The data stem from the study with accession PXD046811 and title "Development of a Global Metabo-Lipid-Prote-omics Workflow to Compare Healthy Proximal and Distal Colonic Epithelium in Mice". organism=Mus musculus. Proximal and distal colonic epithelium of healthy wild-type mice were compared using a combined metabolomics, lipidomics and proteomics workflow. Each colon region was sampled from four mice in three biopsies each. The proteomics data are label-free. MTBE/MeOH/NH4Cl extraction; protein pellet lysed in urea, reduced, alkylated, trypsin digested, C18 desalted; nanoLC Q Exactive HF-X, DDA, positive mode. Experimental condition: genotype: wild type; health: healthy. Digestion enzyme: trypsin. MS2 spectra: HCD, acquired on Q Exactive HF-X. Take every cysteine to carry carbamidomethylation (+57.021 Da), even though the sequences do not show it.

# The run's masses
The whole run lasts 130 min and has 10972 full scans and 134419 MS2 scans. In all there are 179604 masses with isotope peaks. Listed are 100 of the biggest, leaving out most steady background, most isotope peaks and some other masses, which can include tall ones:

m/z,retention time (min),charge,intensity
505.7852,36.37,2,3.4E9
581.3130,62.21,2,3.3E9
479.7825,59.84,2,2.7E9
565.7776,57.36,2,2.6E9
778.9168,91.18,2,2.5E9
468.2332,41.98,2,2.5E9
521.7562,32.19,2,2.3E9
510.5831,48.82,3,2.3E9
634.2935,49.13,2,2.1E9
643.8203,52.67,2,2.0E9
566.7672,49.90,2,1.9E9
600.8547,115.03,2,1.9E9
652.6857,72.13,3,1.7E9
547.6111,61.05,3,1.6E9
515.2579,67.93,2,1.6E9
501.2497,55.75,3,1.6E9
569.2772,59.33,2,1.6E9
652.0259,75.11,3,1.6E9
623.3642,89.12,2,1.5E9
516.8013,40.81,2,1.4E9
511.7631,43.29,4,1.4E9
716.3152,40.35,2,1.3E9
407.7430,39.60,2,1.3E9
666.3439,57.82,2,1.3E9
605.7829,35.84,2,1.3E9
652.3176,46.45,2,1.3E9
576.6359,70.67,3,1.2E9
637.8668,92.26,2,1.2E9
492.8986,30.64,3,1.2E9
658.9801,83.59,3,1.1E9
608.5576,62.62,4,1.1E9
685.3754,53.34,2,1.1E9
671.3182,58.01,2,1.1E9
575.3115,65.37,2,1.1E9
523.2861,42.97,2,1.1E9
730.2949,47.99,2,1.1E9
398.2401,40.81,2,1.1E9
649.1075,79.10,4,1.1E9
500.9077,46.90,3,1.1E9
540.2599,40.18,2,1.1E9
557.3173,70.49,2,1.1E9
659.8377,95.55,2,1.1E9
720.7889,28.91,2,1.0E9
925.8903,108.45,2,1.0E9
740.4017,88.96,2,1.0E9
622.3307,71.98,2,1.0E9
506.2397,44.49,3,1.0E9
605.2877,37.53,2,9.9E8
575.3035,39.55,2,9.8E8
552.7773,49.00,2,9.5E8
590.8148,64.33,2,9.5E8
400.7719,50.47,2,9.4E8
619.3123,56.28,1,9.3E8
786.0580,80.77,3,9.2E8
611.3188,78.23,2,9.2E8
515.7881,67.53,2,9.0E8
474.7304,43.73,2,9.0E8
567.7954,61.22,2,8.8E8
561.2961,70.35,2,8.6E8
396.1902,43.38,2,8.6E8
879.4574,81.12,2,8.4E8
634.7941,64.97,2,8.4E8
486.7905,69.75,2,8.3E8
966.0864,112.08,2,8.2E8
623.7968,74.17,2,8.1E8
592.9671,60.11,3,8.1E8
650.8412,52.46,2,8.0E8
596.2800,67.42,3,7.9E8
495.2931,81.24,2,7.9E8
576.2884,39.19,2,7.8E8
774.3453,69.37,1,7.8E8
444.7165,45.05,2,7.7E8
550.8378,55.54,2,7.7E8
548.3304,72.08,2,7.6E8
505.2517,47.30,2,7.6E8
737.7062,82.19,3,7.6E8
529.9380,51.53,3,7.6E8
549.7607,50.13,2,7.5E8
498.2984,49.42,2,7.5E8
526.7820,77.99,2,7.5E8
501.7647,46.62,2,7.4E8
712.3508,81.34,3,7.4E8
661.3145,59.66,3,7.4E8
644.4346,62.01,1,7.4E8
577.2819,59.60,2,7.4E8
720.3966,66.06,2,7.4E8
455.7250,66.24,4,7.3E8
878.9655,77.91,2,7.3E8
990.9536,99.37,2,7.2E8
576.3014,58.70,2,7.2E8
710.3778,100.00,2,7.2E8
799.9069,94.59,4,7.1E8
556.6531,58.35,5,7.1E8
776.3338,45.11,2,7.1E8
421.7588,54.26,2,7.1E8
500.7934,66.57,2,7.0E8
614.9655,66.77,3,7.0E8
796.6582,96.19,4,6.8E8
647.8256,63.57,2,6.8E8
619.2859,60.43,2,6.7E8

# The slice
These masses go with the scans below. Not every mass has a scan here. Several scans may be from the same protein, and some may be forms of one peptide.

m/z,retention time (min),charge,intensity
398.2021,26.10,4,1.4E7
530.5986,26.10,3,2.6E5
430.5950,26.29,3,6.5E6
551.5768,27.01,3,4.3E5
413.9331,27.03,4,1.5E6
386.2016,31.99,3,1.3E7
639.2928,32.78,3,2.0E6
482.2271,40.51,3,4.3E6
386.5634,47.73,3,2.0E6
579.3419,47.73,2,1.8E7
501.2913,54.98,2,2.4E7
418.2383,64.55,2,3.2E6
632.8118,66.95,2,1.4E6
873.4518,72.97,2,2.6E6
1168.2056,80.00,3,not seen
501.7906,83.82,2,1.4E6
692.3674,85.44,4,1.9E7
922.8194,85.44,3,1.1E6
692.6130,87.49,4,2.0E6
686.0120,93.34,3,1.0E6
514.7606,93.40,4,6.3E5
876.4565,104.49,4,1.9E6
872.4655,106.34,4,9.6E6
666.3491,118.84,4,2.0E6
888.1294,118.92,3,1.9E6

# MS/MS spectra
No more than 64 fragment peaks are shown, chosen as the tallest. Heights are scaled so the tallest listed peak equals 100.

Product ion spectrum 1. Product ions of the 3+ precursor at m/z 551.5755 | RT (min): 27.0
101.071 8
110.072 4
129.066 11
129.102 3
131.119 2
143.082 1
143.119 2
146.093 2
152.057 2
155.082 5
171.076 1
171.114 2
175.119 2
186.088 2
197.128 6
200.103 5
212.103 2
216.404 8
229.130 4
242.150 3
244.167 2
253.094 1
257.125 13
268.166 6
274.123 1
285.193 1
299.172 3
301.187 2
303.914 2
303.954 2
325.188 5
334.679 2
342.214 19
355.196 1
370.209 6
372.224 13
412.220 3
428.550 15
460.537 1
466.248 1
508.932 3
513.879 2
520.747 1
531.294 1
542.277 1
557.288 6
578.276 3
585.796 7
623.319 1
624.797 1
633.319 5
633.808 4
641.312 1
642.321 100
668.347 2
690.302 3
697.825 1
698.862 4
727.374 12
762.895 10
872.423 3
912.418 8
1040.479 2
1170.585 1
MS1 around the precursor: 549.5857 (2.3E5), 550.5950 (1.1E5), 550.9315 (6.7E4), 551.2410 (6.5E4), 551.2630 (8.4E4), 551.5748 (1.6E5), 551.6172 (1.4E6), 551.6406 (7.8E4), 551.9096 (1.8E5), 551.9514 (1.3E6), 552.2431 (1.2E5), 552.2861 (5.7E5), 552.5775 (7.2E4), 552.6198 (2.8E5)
First choice: LCHDTNEDHQLDR
Certainty: 90%
Protein: RING finger and CHY zinc finger domain-containing protein 1 (Rchy1, Q9CR50)
Labelled peaks:
m/z 101.071: Imm-Q
m/z 110.072: Imm-H
m/z 175.119: y(1)
m/z 274.123: b(2)
m/z 334.679: y(5)++
m/z 460.537: y(11)+++
m/z 513.879: y(12)+++
m/z 531.294: y(4)
m/z 668.347: y(5)
m/z 690.302: y(11)++
m/z 912.418: y(7)

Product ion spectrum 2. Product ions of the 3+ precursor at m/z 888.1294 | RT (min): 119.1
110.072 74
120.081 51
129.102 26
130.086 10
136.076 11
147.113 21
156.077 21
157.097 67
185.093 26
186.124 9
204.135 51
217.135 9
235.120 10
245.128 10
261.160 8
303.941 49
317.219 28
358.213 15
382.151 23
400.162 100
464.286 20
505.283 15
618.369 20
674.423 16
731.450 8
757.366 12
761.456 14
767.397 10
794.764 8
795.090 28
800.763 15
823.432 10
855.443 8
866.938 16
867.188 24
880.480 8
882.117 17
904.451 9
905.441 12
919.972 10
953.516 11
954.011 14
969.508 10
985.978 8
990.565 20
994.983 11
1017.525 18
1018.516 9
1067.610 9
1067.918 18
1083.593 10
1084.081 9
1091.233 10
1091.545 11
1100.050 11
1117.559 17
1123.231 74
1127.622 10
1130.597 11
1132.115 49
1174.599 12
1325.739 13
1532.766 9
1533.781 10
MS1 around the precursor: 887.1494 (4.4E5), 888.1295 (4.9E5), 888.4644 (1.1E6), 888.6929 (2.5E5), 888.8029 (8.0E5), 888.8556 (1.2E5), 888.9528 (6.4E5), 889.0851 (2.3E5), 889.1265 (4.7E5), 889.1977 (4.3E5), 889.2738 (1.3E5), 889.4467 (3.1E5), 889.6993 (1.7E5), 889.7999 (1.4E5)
First choice: FDHPFLFIIFEEHTQSPIFLGK
Certainty: 99%
Protein: Alpha-1-antitrypsin 1-1 (Serpina1a, P07758)
Labelled peaks:
m/z 110.072: Imm-H
m/z 120.081: Imm-F
m/z 129.102: y(1)-H2O
m/z 130.086: y(1)-NH3
m/z 147.113: y(1)
m/z 157.097: internal-SP-CO
m/z 185.093: internal-SP
m/z 186.124: y(2)-H2O
m/z 204.135: y(2)
m/z 217.135: internal-PF-CO
m/z 235.120: internal-HP
m/z 245.128: internal-PF
m/z 261.160: internal-FL
m/z 317.219: y(3)
m/z 358.213: internal-PFL
m/z 382.151: b(3)-H2O
m/z 400.162: b(3)
m/z 464.286: y(4)
m/z 505.283: internal-PFLF
m/z 618.369: internal-PFLFI
m/z 674.423: y(6)
m/z 731.450: internal-PFLFII
m/z 757.366: b(6)
m/z 761.456: y(7)
m/z 800.763: y(20)+++
m/z 823.432: y(14)++
m/z 882.117: precursor-H2O+++
m/z 953.516: y(16)++
m/z 954.011: y(16)++ 13C
m/z 985.978: b(16)-H2O++
m/z 990.565: y(9)
m/z 994.983: b(16)++
m/z 1017.525: b(8)
m/z 1083.593: y(18)++
m/z 1091.545: b(18)-NH3++
m/z 1100.050: b(18)++
m/z 1127.622: y(10)
m/z 1130.597: b(9)
m/z 1132.115: y(19)++
m/z 1532.766: y(13)
m/z 1533.781: y(13) 13C

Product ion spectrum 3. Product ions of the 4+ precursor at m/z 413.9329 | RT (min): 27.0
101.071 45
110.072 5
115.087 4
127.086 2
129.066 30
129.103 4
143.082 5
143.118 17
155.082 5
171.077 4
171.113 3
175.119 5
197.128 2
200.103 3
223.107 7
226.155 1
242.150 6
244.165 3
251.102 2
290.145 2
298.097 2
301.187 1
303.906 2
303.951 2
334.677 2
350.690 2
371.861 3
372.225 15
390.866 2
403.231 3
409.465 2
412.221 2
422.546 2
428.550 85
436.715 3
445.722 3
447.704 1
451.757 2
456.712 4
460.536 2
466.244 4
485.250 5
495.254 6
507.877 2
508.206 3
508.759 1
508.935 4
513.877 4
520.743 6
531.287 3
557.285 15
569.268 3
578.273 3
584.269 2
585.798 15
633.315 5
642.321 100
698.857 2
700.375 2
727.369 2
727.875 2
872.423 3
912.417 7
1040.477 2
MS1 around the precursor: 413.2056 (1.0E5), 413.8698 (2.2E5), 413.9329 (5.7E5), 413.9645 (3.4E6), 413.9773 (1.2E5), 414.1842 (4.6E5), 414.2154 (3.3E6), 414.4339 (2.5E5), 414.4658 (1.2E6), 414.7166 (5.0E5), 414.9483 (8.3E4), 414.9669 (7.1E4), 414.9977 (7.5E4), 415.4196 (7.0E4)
The same neutral mass as scan 1, at another charge and at about the same time. Recurring here: that scan's y(1), y(4), y(5)++, y(7), y(11)+++ and y(12)+++.
First choice: LCHDTNEDHQLDR
Certainty: 90%
Protein: RING finger and CHY zinc finger domain-containing protein 1 (Rchy1, Q9CR50)
Labelled peaks:
m/z 101.071: Imm-Q
m/z 110.072: Imm-H
m/z 175.119: y(1)
m/z 290.145: y(2)
m/z 334.677: y(5)++
m/z 403.231: y(3)
m/z 447.704: y(7)-H2O++
m/z 456.712: y(7)++
m/z 460.536: y(11)+++
m/z 513.877: y(12)+++
m/z 531.287: y(4)
m/z 912.417: y(7)

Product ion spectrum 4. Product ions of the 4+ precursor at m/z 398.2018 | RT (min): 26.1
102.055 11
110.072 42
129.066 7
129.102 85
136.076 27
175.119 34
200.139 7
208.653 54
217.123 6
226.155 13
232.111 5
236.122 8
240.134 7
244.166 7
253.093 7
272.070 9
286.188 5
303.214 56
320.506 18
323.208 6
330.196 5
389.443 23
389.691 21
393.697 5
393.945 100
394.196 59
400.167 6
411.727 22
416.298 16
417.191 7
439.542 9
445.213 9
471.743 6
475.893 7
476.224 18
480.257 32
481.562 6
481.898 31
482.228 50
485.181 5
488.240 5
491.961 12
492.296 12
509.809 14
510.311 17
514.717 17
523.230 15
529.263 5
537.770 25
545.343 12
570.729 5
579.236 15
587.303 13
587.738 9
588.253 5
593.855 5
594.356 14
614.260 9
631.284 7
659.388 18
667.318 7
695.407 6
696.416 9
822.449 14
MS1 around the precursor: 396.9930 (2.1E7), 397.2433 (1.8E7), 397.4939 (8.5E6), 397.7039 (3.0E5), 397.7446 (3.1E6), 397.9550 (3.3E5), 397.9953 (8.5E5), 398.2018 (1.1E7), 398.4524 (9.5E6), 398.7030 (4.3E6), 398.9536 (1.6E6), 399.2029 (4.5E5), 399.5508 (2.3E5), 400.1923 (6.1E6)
First choice: KQCVDHYNEIKR
Certainty: 99%
Protein: NADH dehydrogenase [ubiquinone] 1 alpha subcomplex subunit 10, mitochondrial (Ndufa10, Q99LC3)
Labelled peaks:
m/z 102.055: Imm-E
m/z 110.072: Imm-H
m/z 136.076: Imm-Y
m/z 175.119: y(1)
m/z 200.139: y(3)-NH3++
m/z 208.653: y(3)++
m/z 240.134: b(2)-NH3
m/z 253.093: internal-DH
m/z 286.188: y(2)-NH3
m/z 303.214: y(2)
m/z 320.506: y(7)+++
m/z 330.196: y(5)++
m/z 393.697: precursor-H2O++++
m/z 393.945: precursor-NH3++++
m/z 394.196: precursor-NH3++++ 13C
m/z 400.167: b(3)-NH3
m/z 411.727: y(6)++
m/z 416.298: y(3)
m/z 417.191: b(3)
m/z 445.213: y(10)+++
m/z 471.743: y(7)-NH3++
m/z 480.257: y(7)++
m/z 514.717: b(8)-NH3++
m/z 523.230: b(8)++
m/z 537.770: y(8)++
m/z 545.343: y(4)
m/z 579.236: b(9)-NH3++
m/z 587.303: y(9)++
m/z 614.260: b(5)-NH3
m/z 631.284: b(5)
m/z 659.388: y(5)
m/z 667.318: y(10)++
m/z 822.449: y(6)

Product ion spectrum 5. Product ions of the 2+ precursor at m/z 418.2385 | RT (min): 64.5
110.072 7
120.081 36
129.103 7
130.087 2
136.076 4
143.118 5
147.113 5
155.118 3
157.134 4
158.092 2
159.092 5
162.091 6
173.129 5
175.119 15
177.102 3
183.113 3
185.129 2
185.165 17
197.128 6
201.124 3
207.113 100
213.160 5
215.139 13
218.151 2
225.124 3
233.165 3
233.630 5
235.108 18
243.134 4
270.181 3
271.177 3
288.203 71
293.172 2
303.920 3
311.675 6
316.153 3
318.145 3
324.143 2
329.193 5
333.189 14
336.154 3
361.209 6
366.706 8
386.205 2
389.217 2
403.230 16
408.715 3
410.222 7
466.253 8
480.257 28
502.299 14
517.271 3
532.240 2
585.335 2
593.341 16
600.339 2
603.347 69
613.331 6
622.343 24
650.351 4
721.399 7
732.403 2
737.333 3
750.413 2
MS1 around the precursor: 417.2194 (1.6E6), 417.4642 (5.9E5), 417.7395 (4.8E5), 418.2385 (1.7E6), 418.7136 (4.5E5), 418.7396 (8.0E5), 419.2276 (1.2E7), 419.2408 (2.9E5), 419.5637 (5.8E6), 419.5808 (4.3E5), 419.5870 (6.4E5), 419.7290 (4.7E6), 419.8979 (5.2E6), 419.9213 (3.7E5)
First choice: ELIFSAR
Certainty: 50%
Other contenders: ELIFTGR (confidence 10%)
More than one sequence is compatible with the scan.
Protein: Methylglutaconyl-CoA hydratase, mitochondrial (Auh, Q9JLZ3), if the peptide is right
Labelled peaks, taking the likeliest candidate:
m/z 120.081: Imm-F
m/z 158.092: y(1)-NH3
m/z 175.119: y(1)
m/z 215.139: a(2)
m/z 225.124: b(2)-H2O
m/z 243.134: b(2)
m/z 333.189: y(3)
m/z 480.257: y(4)
m/z 593.341: y(5)

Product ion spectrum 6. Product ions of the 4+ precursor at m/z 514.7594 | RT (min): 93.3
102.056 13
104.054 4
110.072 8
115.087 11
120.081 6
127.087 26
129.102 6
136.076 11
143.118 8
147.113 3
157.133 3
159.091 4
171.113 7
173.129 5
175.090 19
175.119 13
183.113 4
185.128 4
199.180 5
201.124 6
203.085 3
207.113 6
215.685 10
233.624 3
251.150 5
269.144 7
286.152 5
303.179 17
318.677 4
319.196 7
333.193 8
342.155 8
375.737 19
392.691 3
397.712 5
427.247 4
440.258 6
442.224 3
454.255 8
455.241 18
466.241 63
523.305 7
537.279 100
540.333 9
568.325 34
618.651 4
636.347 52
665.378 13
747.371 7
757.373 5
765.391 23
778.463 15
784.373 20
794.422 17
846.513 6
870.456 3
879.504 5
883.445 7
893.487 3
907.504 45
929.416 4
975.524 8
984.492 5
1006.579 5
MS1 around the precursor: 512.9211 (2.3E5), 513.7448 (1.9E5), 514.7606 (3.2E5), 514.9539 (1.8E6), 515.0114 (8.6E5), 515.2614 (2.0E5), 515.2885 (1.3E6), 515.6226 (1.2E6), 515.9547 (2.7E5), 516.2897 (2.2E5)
First choice: AMDDGVKELLTVGQEHWK
Certainty: 90%
Protein: Sorting nexin-9 (Snx9, Q91VH2)
Labelled peaks:
m/z 102.056: Imm-E
m/z 104.054: Imm-M
m/z 110.072: Imm-H
m/z 129.102: y(1)-H2O
m/z 147.113: y(1)
m/z 159.091: Imm-W
m/z 175.090: a(2)
m/z 203.085: b(2)
m/z 333.193: y(2)
m/z 392.691: y(6)++
m/z 442.224: y(7)++
m/z 618.651: y(16)+++
m/z 784.373: y(6)
m/z 883.445: y(7)
m/z 984.492: y(8)
Another precursor seems to contribute: LGFHLPLEVAYQR, charge 3, m/z 514.95; its peaks: b(2) 171.113, y(1) 175.119, y(2) 303.179, b(4) 455.241, y(3) 466.241, y(4) 537.279, b(5) 568.325, y(5) 636.347, b(6) 665.378, y(6) 765.391, b(7) 778.463, b(8) 907.504, y(8) 975.524, b(9) 1006.579

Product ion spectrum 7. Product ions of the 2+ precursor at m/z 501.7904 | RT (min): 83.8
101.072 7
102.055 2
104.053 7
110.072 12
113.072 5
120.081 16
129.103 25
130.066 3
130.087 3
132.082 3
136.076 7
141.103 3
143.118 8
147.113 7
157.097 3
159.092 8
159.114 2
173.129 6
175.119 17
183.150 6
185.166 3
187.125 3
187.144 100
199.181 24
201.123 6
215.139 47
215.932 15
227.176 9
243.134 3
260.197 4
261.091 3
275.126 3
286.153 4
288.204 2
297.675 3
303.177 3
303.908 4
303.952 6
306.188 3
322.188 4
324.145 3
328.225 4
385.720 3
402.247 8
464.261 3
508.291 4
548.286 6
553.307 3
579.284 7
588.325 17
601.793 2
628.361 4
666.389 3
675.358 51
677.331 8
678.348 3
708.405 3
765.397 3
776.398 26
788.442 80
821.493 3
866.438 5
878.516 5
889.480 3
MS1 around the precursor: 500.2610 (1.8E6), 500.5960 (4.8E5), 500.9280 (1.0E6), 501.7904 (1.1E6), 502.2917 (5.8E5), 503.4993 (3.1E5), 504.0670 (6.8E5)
First choice: TLLSWVQR
Certainty: 99%
Protein: Calmin (Clmn, Q8C5W0)
Labelled peaks:
m/z 101.072: Imm-Q
m/z 159.092: Imm-W
m/z 173.129: internal-LS-CO
m/z 175.119: y(1)
m/z 187.144: a(2)
m/z 199.181: internal-LL-CO
m/z 201.123: internal-LS
m/z 215.139: b(2)
m/z 227.176: internal-LL
m/z 286.153: y(2)-NH3
m/z 303.177: y(2)
m/z 328.225: b(3)
m/z 385.720: y(6)-H2O++
m/z 402.247: y(3)
m/z 588.325: y(4)
m/z 675.358: y(5)
m/z 788.442: y(6)

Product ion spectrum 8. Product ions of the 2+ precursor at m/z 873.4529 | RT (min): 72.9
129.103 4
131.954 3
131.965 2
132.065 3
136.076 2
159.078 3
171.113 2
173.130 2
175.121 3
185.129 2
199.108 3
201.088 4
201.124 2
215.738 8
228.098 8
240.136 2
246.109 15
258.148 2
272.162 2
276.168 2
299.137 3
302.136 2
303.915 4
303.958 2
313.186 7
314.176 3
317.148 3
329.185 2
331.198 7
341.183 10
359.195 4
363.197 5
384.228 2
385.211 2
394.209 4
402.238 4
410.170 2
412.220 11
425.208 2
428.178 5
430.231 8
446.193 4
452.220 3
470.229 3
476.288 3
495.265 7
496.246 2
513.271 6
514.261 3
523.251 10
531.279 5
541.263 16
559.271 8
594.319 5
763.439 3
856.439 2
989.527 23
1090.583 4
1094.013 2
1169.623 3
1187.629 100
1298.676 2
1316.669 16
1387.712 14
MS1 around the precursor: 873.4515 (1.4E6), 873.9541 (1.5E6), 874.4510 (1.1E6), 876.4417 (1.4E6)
First choice: TGSIAEPTPESSILSTR
Certainty: 99%
Protein: Calmin (Clmn, Q8C5W0)
Labelled peaks:
m/z 159.078: b(2)
m/z 171.113: internal-PT-CO
m/z 173.130: internal-SI-CO
m/z 175.121: y(1)
m/z 185.129: internal-IA
m/z 199.108: internal-PT
m/z 201.088: internal-AE
m/z 201.124: internal-SI
m/z 228.098: b(3)-H2O
m/z 240.136: internal-GSI-H2O
m/z 246.109: b(3)
m/z 258.148: internal-GSI
m/z 272.162: internal-SIA
m/z 276.168: y(2)
m/z 329.185: internal-GSIA
m/z 331.198: a(4)
m/z 341.183: b(4)-H2O
m/z 359.195: b(4)
m/z 363.197: y(3)
m/z 402.238: a(5)
m/z 412.220: b(5)-H2O
m/z 425.208: internal-EPTP
m/z 430.231: b(5)
m/z 476.288: y(4)
m/z 495.265: y(9)++
m/z 531.279: a(6)
m/z 541.263: b(6)-H2O
m/z 559.271: b(6)
m/z 594.319: y(11)++
m/z 763.439: y(7)
m/z 989.527: y(9)
m/z 1090.583: y(10)
m/z 1169.623: y(11)-H2O
m/z 1187.629: y(11)
m/z 1298.676: y(12)-H2O
m/z 1316.669: y(12)
m/z 1387.712: y(13)

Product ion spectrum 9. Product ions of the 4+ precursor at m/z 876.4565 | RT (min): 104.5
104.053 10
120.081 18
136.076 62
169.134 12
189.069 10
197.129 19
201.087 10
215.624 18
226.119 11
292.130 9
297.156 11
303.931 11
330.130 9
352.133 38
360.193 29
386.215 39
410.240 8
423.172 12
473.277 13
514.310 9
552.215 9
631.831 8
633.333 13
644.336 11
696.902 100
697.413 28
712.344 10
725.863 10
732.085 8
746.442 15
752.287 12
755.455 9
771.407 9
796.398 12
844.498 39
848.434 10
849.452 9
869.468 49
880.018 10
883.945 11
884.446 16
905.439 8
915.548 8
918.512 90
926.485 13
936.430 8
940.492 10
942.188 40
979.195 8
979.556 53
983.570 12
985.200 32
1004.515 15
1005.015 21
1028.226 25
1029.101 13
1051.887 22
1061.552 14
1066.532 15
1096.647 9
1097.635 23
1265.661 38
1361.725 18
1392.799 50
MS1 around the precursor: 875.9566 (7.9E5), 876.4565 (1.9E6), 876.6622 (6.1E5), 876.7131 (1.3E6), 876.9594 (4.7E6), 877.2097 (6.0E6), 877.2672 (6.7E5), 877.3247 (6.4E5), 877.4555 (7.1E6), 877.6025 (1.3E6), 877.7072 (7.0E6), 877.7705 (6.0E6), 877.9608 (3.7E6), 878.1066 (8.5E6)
First choice: M(ox)LVQDKTEVLNYTTIPVYLPEITIGAHQGSR
Certainty: 90%
Protein: NADH dehydrogenase [ubiquinone] 1 alpha subcomplex subunit 10, mitochondrial (Ndufa10, Q99LC3)
Labelled peaks:
m/z 104.053: Imm-M
m/z 136.076: Imm-Y
m/z 197.129: b(2)-CH4SO
m/z 360.193: b(3)
m/z 473.277: internal-IPVY
m/z 633.333: y(12)++
m/z 644.336: b(11)++
m/z 712.344: y(7)
m/z 725.863: b(12)++
m/z 771.407: y(14)++
m/z 869.468: y(16)++
m/z 926.485: y(9)
m/z 1265.661: y(12)
m/z 1361.725: y(13)-NH3

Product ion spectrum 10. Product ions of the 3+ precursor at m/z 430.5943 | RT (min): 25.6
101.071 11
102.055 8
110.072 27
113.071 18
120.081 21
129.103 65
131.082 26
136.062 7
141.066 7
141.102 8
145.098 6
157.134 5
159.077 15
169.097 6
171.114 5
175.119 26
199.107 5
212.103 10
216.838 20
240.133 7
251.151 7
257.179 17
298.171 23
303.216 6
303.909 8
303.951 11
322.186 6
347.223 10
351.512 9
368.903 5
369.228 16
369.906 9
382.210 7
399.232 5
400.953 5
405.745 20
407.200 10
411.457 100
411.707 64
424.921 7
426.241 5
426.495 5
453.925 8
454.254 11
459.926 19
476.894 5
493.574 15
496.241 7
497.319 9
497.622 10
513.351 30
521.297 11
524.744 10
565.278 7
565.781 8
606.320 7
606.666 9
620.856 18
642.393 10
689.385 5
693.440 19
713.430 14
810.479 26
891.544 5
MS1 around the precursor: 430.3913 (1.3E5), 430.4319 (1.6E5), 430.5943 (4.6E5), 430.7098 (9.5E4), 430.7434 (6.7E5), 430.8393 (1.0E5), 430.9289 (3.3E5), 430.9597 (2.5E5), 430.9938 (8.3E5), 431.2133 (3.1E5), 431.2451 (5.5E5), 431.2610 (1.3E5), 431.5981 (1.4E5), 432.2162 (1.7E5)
First choice: KAAQPTPVKPPR
Certainty: 90%
Protein: Caveolae-associated protein 3 (Cavin3, Q91VJ2)
Labelled peaks:
m/z 101.071: Imm-Q
m/z 175.119: y(1)
m/z 240.133: b(5)-NH3++
m/z 347.223: y(6)++
m/z 369.228: y(3)
m/z 382.210: b(4)-NH3
m/z 399.232: b(4)
m/z 424.921: precursor-NH3+++
m/z 497.319: y(4)
m/z 693.440: y(6)
m/z 891.544: y(8)

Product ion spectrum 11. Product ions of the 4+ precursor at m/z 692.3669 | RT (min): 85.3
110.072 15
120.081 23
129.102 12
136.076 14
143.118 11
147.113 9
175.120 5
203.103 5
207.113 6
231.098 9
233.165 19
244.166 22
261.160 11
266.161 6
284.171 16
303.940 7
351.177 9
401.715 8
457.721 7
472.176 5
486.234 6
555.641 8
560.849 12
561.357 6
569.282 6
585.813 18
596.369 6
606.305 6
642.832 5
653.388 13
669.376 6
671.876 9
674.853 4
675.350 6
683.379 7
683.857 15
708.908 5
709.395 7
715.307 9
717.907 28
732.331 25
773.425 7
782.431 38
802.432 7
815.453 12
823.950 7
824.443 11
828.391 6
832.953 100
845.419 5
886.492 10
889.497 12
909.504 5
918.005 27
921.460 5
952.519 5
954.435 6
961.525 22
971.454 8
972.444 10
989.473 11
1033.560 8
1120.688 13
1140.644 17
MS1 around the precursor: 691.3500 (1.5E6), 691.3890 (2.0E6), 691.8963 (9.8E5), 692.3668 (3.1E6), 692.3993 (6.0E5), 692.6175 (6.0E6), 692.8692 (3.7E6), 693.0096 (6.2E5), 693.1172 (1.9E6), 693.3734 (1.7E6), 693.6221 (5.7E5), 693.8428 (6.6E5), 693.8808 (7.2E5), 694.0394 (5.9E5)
First choice: IFNNGADLSGITEENAPLKLSQAVHK
Certainty: 99%
Protein: Alpha-1-antitrypsin 1-1 (Serpina1a, P07758) (or a close relative)
Labelled peaks:
m/z 110.072: Imm-H
m/z 120.081: Imm-F
m/z 129.102: y(1)-H2O
m/z 147.113: y(1)
m/z 203.103: internal-TE-CO
m/z 231.098: internal-TE
m/z 233.165: a(2)
m/z 261.160: b(2)
m/z 266.161: y(2)-H2O
m/z 284.171: y(2)
m/z 555.641: y(15)+++
m/z 560.849: y(10)++
m/z 596.369: y(11)++
m/z 653.388: y(12)++
m/z 669.376: y(6)
m/z 708.908: y(13)-H2O++
m/z 709.395: y(13)-NH3++
m/z 715.307: b(7)-NH3
m/z 717.907: y(13)++
m/z 732.331: b(7)
m/z 773.425: y(14)-H2O++
m/z 782.431: y(14)++
m/z 823.950: y(15)-H2O++
m/z 824.443: y(15)-NH3++
m/z 828.391: b(8)-NH3
m/z 832.953: y(15)++
m/z 845.419: b(8)
m/z 889.497: y(16)++
m/z 909.504: y(17)-NH3++
m/z 918.005: y(17)++
m/z 952.519: y(18)-H2O++
m/z 961.525: y(18)++
m/z 971.454: b(10)-H2O
m/z 972.444: b(10)-NH3
m/z 989.473: b(10)
m/z 1120.688: y(10)

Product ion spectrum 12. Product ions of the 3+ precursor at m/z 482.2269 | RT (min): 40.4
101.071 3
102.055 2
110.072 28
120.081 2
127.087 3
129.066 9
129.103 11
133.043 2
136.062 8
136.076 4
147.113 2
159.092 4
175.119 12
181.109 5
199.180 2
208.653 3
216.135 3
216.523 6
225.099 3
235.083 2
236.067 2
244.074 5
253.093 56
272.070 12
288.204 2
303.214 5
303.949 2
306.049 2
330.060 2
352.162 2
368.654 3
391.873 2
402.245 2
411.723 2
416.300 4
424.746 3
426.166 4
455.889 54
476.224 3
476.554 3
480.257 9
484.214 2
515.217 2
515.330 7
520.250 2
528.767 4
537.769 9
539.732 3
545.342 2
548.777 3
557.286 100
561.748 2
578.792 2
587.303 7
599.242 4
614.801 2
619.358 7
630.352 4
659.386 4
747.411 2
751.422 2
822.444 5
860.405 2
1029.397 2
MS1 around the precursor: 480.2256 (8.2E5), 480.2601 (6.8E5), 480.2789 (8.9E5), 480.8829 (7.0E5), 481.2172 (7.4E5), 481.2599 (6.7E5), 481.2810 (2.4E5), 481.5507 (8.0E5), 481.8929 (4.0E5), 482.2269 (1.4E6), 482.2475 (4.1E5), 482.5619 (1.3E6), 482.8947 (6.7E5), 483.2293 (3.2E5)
Compared with scan 4, the neutral mass is about 145.12 Da lighter. The peaks in common include that scan's y(3)++, y(4), y(5), y(6), y(6)++, y(7)++, y(8)++ and y(9)++. Moved by the same mass: scan 4's b(3) to 272.070 (b(2) here).
First choice: (pyro)-QCVDHYNEIKR
Certainty: 99%
Protein: NADH dehydrogenase [ubiquinone] 1 alpha subcomplex subunit 10, mitochondrial (Ndufa10, Q99LC3)
Labelled peaks:
m/z 101.071: Imm-Q
m/z 102.055: Imm-E
m/z 110.072: Imm-H
m/z 133.043: Imm-C(cam)
m/z 136.076: Imm-Y
m/z 175.119: y(1)
m/z 208.653: y(3)++
m/z 244.074: a(2)
m/z 272.070: b(2)
m/z 303.214: y(2)
m/z 352.162: internal-VDH
m/z 391.873: y(9)+++
m/z 411.723: y(6)++
m/z 416.300: y(3)
m/z 476.224: precursor-H2O+++
m/z 476.554: precursor-NH3+++
m/z 480.257: y(7)++
m/z 528.767: y(8)-H2O++
m/z 537.769: y(8)++
m/z 545.342: y(4)
m/z 578.792: y(9)-NH3++
m/z 587.303: y(9)++
m/z 659.386: y(5)
m/z 822.444: y(6)

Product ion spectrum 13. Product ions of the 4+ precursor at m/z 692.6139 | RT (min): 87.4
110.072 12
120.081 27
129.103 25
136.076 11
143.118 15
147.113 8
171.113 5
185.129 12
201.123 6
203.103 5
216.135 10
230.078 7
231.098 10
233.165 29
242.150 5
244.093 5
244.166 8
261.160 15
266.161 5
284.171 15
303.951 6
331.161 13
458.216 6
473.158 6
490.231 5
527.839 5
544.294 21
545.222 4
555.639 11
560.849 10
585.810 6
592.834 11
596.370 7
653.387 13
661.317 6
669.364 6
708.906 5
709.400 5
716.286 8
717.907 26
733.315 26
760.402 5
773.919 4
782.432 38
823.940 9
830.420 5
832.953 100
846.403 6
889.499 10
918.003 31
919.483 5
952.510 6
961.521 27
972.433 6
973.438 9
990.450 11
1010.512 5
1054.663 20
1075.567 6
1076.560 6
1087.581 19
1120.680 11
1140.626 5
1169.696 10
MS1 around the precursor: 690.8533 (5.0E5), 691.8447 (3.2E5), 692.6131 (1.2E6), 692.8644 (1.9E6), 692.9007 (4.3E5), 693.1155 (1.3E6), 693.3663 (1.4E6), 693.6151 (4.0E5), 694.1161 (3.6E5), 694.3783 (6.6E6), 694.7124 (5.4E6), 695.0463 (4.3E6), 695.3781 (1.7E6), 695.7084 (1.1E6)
Relative to scan 11, this peptide measures about 0.99 Da heavier. The peaks in common include that scan's y(12)++, y(13)++, y(14)++, y(15)++, y(15)+++, y(16)++, y(17)++ and y(18)++. Shifted by that mass: that scan's b(7) to 733.315, b(8) to 846.403, b(10) to 990.450.
First choice: IFNN(deam)GADLSGITEENAPLKLSQAVHK
Certainty: 85%
Other contenders: IFN(deam)NGADLSGITEENAPLKLSQAVHK (confidence 10%)
The fragments leave the site open.
Protein: Alpha-1-antitrypsin 1-1 (Serpina1a, P07758) (or a close relative)
Labelled peaks, taking the likeliest candidate:
m/z 110.072: Imm-H
m/z 120.081: Imm-F
m/z 129.103: y(1)-H2O
m/z 143.118: internal-GI-CO
m/z 147.113: y(1)
m/z 171.113: internal-GI
m/z 201.123: internal-LS
m/z 203.103: internal-TE-CO
m/z 230.078: internal-NN(deam)
m/z 231.098: internal-TE
m/z 233.165: a(2)
m/z 244.093: internal-EN
m/z 261.160: b(2)
m/z 266.161: y(2)-H2O
m/z 284.171: y(2)
m/z 490.231: b(4)
m/z 555.639: y(15)+++
m/z 560.849: y(10)++
m/z 596.370: y(11)++
m/z 653.387: y(12)++
m/z 669.364: y(6)
m/z 708.906: y(13)-H2O++
m/z 709.400: y(13)-NH3++
m/z 716.286: b(7)-NH3
m/z 717.907: y(13)++
m/z 733.315: b(7)
m/z 773.919: y(14)-NH3++
m/z 782.432: y(14)++
m/z 823.940: y(15)-H2O++
m/z 832.953: y(15)++
m/z 846.403: b(8)
m/z 889.499: y(16)++
m/z 918.003: y(17)++
m/z 952.510: y(18)-H2O++
m/z 961.521: y(18)++
m/z 972.433: b(10)-H2O
m/z 973.438: b(10)-NH3
m/z 990.450: b(10)
m/z 1075.567: y(20)++
m/z 1120.680: y(10)

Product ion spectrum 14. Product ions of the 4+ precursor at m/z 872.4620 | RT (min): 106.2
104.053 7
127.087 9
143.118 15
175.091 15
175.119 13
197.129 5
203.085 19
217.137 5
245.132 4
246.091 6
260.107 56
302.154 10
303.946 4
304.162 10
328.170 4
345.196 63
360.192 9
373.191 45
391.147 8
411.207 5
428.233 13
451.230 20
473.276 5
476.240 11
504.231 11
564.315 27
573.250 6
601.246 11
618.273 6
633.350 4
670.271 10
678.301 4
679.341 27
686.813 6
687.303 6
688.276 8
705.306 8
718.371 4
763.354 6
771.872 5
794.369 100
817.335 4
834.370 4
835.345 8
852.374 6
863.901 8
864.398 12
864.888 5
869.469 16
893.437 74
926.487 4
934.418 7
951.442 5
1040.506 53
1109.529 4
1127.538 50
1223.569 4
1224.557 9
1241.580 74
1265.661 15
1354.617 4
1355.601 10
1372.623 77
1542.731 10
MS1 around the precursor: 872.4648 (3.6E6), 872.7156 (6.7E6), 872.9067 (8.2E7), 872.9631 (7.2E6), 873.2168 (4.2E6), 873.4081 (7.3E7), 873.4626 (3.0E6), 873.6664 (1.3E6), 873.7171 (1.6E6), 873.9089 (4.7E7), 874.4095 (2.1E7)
Compared with scan 9, this peptide measures about 15.98 Da lighter. Shared peaks include scan 9's y(9), y(12) and y(16)++.
First choice: MLVQDKTEVLNYTTIPVYLPEITIGAHQGSR
Certainty: 60%
Protein: NADH dehydrogenase [ubiquinone] 1 alpha subcomplex subunit 10, mitochondrial (Ndufa10, Q99LC3), if the peptide is right
Labelled peaks:
m/z 104.053: Imm-M
m/z 175.119: y(1)
m/z 217.137: a(2)
m/z 245.132: b(2)
m/z 328.170: y(6)++
m/z 869.469: y(16)++
m/z 926.487: y(9)
m/z 1265.661: y(12)

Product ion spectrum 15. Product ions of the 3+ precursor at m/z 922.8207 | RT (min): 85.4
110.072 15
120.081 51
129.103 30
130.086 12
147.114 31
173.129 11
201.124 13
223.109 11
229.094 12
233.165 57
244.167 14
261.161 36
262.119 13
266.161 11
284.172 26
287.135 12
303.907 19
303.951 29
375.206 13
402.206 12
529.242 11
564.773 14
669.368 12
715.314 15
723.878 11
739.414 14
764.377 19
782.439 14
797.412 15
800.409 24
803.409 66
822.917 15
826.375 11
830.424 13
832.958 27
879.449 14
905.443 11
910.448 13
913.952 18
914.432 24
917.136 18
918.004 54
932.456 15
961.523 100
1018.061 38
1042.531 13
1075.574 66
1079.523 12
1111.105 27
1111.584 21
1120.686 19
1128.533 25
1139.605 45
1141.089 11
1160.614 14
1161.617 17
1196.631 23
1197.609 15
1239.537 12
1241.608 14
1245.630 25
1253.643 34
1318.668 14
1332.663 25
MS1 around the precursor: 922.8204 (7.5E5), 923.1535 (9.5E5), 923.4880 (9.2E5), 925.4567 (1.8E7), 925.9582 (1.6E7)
Same neutral mass as scan 11, in a different charge state and at about the same time. The peaks in common include scan 11's b(2), y(1), y(2), y(6), y(10), y(15)++, y(17)++ and y(18)++.
First choice: IFNNGADLSGITEENAPLKLSQAVHK
Certainty: 99%
Protein: Alpha-1-antitrypsin 1-1 (Serpina1a, P07758) (or a close relative)
Labelled peaks:
m/z 110.072: Imm-H
m/z 120.081: Imm-F
m/z 129.103: y(1)-H2O
m/z 130.086: y(1)-NH3
m/z 147.114: y(1)
m/z 173.129: internal-LS-CO
m/z 201.124: internal-LS
m/z 229.094: internal-NN
m/z 233.165: a(2)
m/z 261.161: b(2)
m/z 262.119: internal-FN
m/z 266.161: y(2)-H2O
m/z 284.172: y(2)
m/z 287.135: internal-SQA
m/z 375.206: b(3)
m/z 529.242: b(5)-NH3
m/z 669.368: y(6)
m/z 715.314: b(7)-NH3
m/z 782.439: y(7)
m/z 832.958: y(15)++
m/z 914.432: b(9)-H2O
m/z 917.136: precursor-NH3+++
m/z 918.004: y(17)++
m/z 932.456: b(9)
m/z 961.523: y(18)++
m/z 1018.061: y(19)++
m/z 1075.574: y(20)++
m/z 1111.105: y(21)++
m/z 1120.686: y(10)
m/z 1139.605: y(22)++
m/z 1196.631: y(23)++
m/z 1253.643: y(24)++
m/z 1318.668: y(25)-NH3++
m/z 1332.663: b(13)

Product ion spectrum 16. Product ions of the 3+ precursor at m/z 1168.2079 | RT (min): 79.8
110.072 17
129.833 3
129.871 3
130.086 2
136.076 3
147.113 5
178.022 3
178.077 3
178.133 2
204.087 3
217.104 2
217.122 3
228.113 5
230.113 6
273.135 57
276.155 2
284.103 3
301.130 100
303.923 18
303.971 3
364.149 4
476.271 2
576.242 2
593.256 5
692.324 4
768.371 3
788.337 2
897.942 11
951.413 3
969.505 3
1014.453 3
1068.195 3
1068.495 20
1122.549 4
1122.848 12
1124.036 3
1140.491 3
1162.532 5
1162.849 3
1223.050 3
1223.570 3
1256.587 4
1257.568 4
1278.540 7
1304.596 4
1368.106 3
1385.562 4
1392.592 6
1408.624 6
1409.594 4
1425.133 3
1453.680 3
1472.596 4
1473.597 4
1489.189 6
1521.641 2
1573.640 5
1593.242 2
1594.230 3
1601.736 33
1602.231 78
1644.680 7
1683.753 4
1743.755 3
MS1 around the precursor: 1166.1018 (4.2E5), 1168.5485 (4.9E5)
First choice: HYPEAGIQYSSTTTGDGRPLDIEFSGSCSLEK
Certainty: 90%
Protein: NADH dehydrogenase [ubiquinone] 1 alpha subcomplex subunit 10, mitochondrial (Ndufa10, Q99LC3)
Labelled peaks:
m/z 110.072: Imm-H
m/z 130.086: y(1)-NH3
m/z 136.076: Imm-Y
m/z 147.113: y(1)
m/z 273.135: a(2)
m/z 276.155: y(2)
m/z 301.130: b(2)
m/z 364.149: internal-EFS
m/z 476.271: y(4)
m/z 768.371: b(7)
m/z 897.942: y(16)++
m/z 1014.453: y(9)
m/z 1124.036: b(21)++
m/z 1162.532: precursor-NH3+++
m/z 1256.587: y(11)
m/z 1368.106: y(25)++
m/z 1425.133: b(27)-H2O++
m/z 1593.242: y(30)-NH3++
m/z 1601.736: y(30)++
m/z 1602.231: y(30)++ 13C

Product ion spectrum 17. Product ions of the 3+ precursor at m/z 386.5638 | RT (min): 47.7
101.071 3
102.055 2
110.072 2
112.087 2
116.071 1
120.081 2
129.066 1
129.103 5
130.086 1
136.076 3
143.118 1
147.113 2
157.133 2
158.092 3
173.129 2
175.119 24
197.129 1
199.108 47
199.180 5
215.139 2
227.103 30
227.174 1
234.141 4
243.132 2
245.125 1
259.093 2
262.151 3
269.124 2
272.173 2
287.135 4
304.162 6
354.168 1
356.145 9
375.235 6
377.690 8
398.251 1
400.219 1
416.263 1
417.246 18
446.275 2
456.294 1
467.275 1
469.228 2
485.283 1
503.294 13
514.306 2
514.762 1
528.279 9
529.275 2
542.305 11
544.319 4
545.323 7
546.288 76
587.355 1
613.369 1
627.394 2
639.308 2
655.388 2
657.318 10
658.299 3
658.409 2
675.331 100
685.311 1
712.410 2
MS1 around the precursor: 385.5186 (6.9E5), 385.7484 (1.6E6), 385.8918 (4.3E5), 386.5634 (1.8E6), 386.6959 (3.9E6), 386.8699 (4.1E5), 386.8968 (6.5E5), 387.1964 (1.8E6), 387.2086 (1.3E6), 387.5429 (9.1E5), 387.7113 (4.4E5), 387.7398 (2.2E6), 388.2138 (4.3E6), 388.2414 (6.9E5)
First choice: RIQSGLGALSR
Certainty: 99%
Protein: Caveolae-associated protein 3 (Cavin3, Q91VJ2)
Labelled peaks:
m/z 101.071: Imm-Q
m/z 112.087: Imm-R-NH3
m/z 158.092: y(1)-NH3
m/z 175.119: y(1)
m/z 234.141: b(4)-H2O++
m/z 245.125: y(2)-NH3
m/z 262.151: y(2)
m/z 375.235: y(3)
m/z 398.251: b(3)
m/z 446.275: y(4)
m/z 467.275: b(4)-H2O
m/z 485.283: b(4)
m/z 503.294: y(5)
m/z 514.306: a(5)
m/z 542.305: b(5)
m/z 627.394: a(6)
m/z 655.388: b(6)
m/z 712.410: b(7)

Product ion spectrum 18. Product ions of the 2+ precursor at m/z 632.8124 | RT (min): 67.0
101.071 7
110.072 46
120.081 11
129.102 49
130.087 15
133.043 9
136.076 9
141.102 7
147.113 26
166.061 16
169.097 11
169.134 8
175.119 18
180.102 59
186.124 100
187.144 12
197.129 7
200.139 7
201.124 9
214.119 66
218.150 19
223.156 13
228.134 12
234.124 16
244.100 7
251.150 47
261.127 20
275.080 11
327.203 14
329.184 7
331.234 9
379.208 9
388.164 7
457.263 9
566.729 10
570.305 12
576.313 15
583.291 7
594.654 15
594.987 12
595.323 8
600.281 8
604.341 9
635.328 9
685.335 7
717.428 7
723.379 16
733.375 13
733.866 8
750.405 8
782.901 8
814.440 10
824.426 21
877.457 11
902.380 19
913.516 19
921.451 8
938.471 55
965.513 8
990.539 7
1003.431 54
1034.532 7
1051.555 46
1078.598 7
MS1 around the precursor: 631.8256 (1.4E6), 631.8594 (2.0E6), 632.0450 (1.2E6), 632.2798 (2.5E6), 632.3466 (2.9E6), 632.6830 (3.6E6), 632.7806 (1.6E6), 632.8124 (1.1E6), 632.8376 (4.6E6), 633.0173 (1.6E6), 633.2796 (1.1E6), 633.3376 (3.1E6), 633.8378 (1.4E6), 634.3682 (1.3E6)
First choice: CNLCLTTNLR
Certainty: 90%
Protein: RING finger and CHY zinc finger domain-containing protein 1 (Rchy1, Q9CR50)
Labelled peaks:
m/z 133.043: a(1)
m/z 175.119: y(1)
m/z 275.080: b(2)
m/z 388.164: b(3)
m/z 604.341: y(5)
m/z 717.428: y(6)
m/z 877.457: y(7)
m/z 990.539: y(8)
Another precursor seems to contribute: LM(ox)TGCDFTFR, charge 2, m/z 632.28; its peaks: b(2) 261.127, y(4) 570.305, y(5) 685.335, y(7) 902.380, y(8) 1003.431

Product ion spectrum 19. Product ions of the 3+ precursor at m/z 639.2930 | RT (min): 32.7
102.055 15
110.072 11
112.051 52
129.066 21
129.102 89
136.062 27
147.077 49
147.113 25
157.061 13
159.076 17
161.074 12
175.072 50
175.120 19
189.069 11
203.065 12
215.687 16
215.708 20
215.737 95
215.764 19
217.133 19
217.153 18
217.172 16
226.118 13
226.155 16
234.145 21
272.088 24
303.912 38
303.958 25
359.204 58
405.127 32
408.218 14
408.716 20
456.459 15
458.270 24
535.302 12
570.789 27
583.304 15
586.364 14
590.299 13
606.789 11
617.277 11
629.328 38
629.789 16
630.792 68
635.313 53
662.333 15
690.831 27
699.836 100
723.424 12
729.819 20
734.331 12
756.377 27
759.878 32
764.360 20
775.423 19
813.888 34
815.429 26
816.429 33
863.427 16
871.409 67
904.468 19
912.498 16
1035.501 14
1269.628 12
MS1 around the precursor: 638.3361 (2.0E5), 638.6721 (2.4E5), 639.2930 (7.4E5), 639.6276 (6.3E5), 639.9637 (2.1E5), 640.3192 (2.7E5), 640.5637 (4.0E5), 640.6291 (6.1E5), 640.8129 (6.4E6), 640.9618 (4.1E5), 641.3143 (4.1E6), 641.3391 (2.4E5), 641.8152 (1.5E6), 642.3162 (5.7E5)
First choice: SSDDLEENSSEHKVPSR
Certainty: 99%
Protein: Calmin (Clmn, Q8C5W0)
Labelled peaks:
m/z 102.055: Imm-E
m/z 110.072: Imm-H
m/z 147.077: a(2)
m/z 157.061: b(2)-H2O
m/z 175.072: b(2)
m/z 175.120: y(1)
m/z 272.088: b(3)-H2O
m/z 359.204: y(3)
m/z 405.127: b(4)
m/z 458.270: y(4)
m/z 570.789: y(10)++
m/z 586.364: y(5)
m/z 635.313: y(11)++
m/z 690.831: y(12)-H2O++
m/z 699.836: y(12)++
m/z 723.424: y(6)
m/z 756.377: y(13)++
m/z 813.888: y(14)++
m/z 871.409: y(15)++
m/z 1269.628: y(11)

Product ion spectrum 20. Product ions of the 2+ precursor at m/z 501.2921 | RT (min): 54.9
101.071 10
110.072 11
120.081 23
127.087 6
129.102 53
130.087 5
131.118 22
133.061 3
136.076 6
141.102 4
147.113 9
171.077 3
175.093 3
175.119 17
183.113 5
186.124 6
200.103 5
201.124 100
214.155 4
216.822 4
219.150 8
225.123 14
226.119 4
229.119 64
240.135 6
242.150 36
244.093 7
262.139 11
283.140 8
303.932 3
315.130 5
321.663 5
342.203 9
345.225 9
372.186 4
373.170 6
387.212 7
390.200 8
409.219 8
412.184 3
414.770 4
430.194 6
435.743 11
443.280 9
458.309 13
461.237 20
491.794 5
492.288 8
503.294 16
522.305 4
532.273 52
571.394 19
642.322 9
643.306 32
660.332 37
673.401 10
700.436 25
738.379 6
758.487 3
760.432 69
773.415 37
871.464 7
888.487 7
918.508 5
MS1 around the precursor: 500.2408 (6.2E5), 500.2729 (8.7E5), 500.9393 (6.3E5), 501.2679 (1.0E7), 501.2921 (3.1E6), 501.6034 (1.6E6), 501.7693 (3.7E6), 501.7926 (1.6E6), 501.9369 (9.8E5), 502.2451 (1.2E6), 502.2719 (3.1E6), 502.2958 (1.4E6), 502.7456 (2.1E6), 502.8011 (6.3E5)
Relative to scan 17, this peptide measures about 156.10 Da lighter. Shared peaks include that scan's y(1) and y(5). Shifted by that mass: scan 17's b(3) to 242.150 (b(2) here).
First choice: IQSGLGALSR
Certainty: 99%
Protein: Caveolae-associated protein 3 (Cavin3, Q91VJ2)
Labelled peaks:
m/z 101.071: Imm-Q
m/z 175.119: y(1)
m/z 214.155: a(2)
m/z 225.123: b(2)-NH3
m/z 242.150: b(2)
m/z 435.743: y(9)-H2O++
m/z 492.288: precursor-H2O++
m/z 503.294: y(5)
m/z 673.401: y(7)
m/z 760.432: y(8)
m/z 871.464: y(9)-NH3
m/z 888.487: y(9)

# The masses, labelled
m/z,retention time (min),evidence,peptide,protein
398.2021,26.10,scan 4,KQCVDHYNEIKR,Ndufa10
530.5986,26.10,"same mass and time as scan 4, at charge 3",KQCVDHYNEIKR,Ndufa10
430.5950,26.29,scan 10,KAAQPTPVKPPR,Cavin3
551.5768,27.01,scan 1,LCHDTNEDHQLDR,Rchy1
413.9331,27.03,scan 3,LCHDTNEDHQLDR,Rchy1
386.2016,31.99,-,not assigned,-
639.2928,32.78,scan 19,SSDDLEENSSEHKVPSR,Clmn
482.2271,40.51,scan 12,(pyro)-QCVDHYNEIKR,Ndufa10
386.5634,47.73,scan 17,RIQSGLGALSR,Cavin3
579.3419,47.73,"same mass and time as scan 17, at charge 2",RIQSGLGALSR,Cavin3
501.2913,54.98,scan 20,IQSGLGALSR,Cavin3
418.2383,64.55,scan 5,ELIFSAR (uncertain),"Auh, if the peptide is right"
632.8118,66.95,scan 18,CNLCLTTNLR,Rchy1
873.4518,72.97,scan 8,TGSIAEPTPESSILSTR,Clmn
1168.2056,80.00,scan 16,HYPEAGIQYSSTTTGDGRPLDIEFSGSCSLEK,Ndufa10
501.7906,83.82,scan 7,TLLSWVQR,Clmn
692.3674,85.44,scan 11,IFNNGADLSGITEENAPLKLSQAVHK,Serpina1a (or a close relative)
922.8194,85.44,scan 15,IFNNGADLSGITEENAPLKLSQAVHK,Serpina1a (or a close relative)
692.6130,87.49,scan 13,IFNN(deam)GADLSGITEENAPLKLSQAVHK (site uncertain),Serpina1a (or a close relative)
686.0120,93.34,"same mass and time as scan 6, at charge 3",AMDDGVKELLTVGQEHWK,Snx9
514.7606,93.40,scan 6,AMDDGVKELLTVGQEHWK,Snx9
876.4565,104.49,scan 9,M(ox)LVQDKTEVLNYTTIPVYLPEITIGAHQGSR,Ndufa10
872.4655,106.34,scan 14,MLVQDKTEVLNYTTIPVYLPEITIGAHQGSR (uncertain),"Ndufa10, if the peptide is right"
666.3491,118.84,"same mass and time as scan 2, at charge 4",FDHPFLFIIFEEHTQSPIFLGK,Serpina1a
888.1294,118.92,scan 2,FDHPFLFIIFEEHTQSPIFLGK,Serpina1a

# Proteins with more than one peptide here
- Scans 1, 3 and 18: 2 peptides of RING finger and CHY zinc finger domain-containing protein 1 (Rchy1, Q9CR50). These scans cover residues 42-54 and 122-131 of its 261 residues.
- Scans 2, 11, 13 and 15: 2 peptides of Alpha-1-antitrypsin 1-1 (Serpina1a, P07758). These scans cover residues 329-354 and 385-406 of its 413 residues. 1 of the peptides could also come from a close relative.
- Scans 4, 9, 12 and 16: 4 peptides of NADH dehydrogenase [ubiquinone] 1 alpha subcomplex subunit 10, mitochondrial (Ndufa10, Q99LC3). These scans cover residues 85-116, 181-192 and 296-326 of its 355 residues. Scan 14 may belong here too.
- Scans 7, 8 and 19: 3 peptides of Calmin (Clmn, Q8C5W0). These scans cover residues 192-199, 395-411 and 905-921 of its 1052 residues.
- Scans 10, 17 and 20: 3 peptides of Caveolae-associated protein 3 (Cavin3, Q91VJ2). These scans cover residues 59-69 and 197-208 of its 260 residues.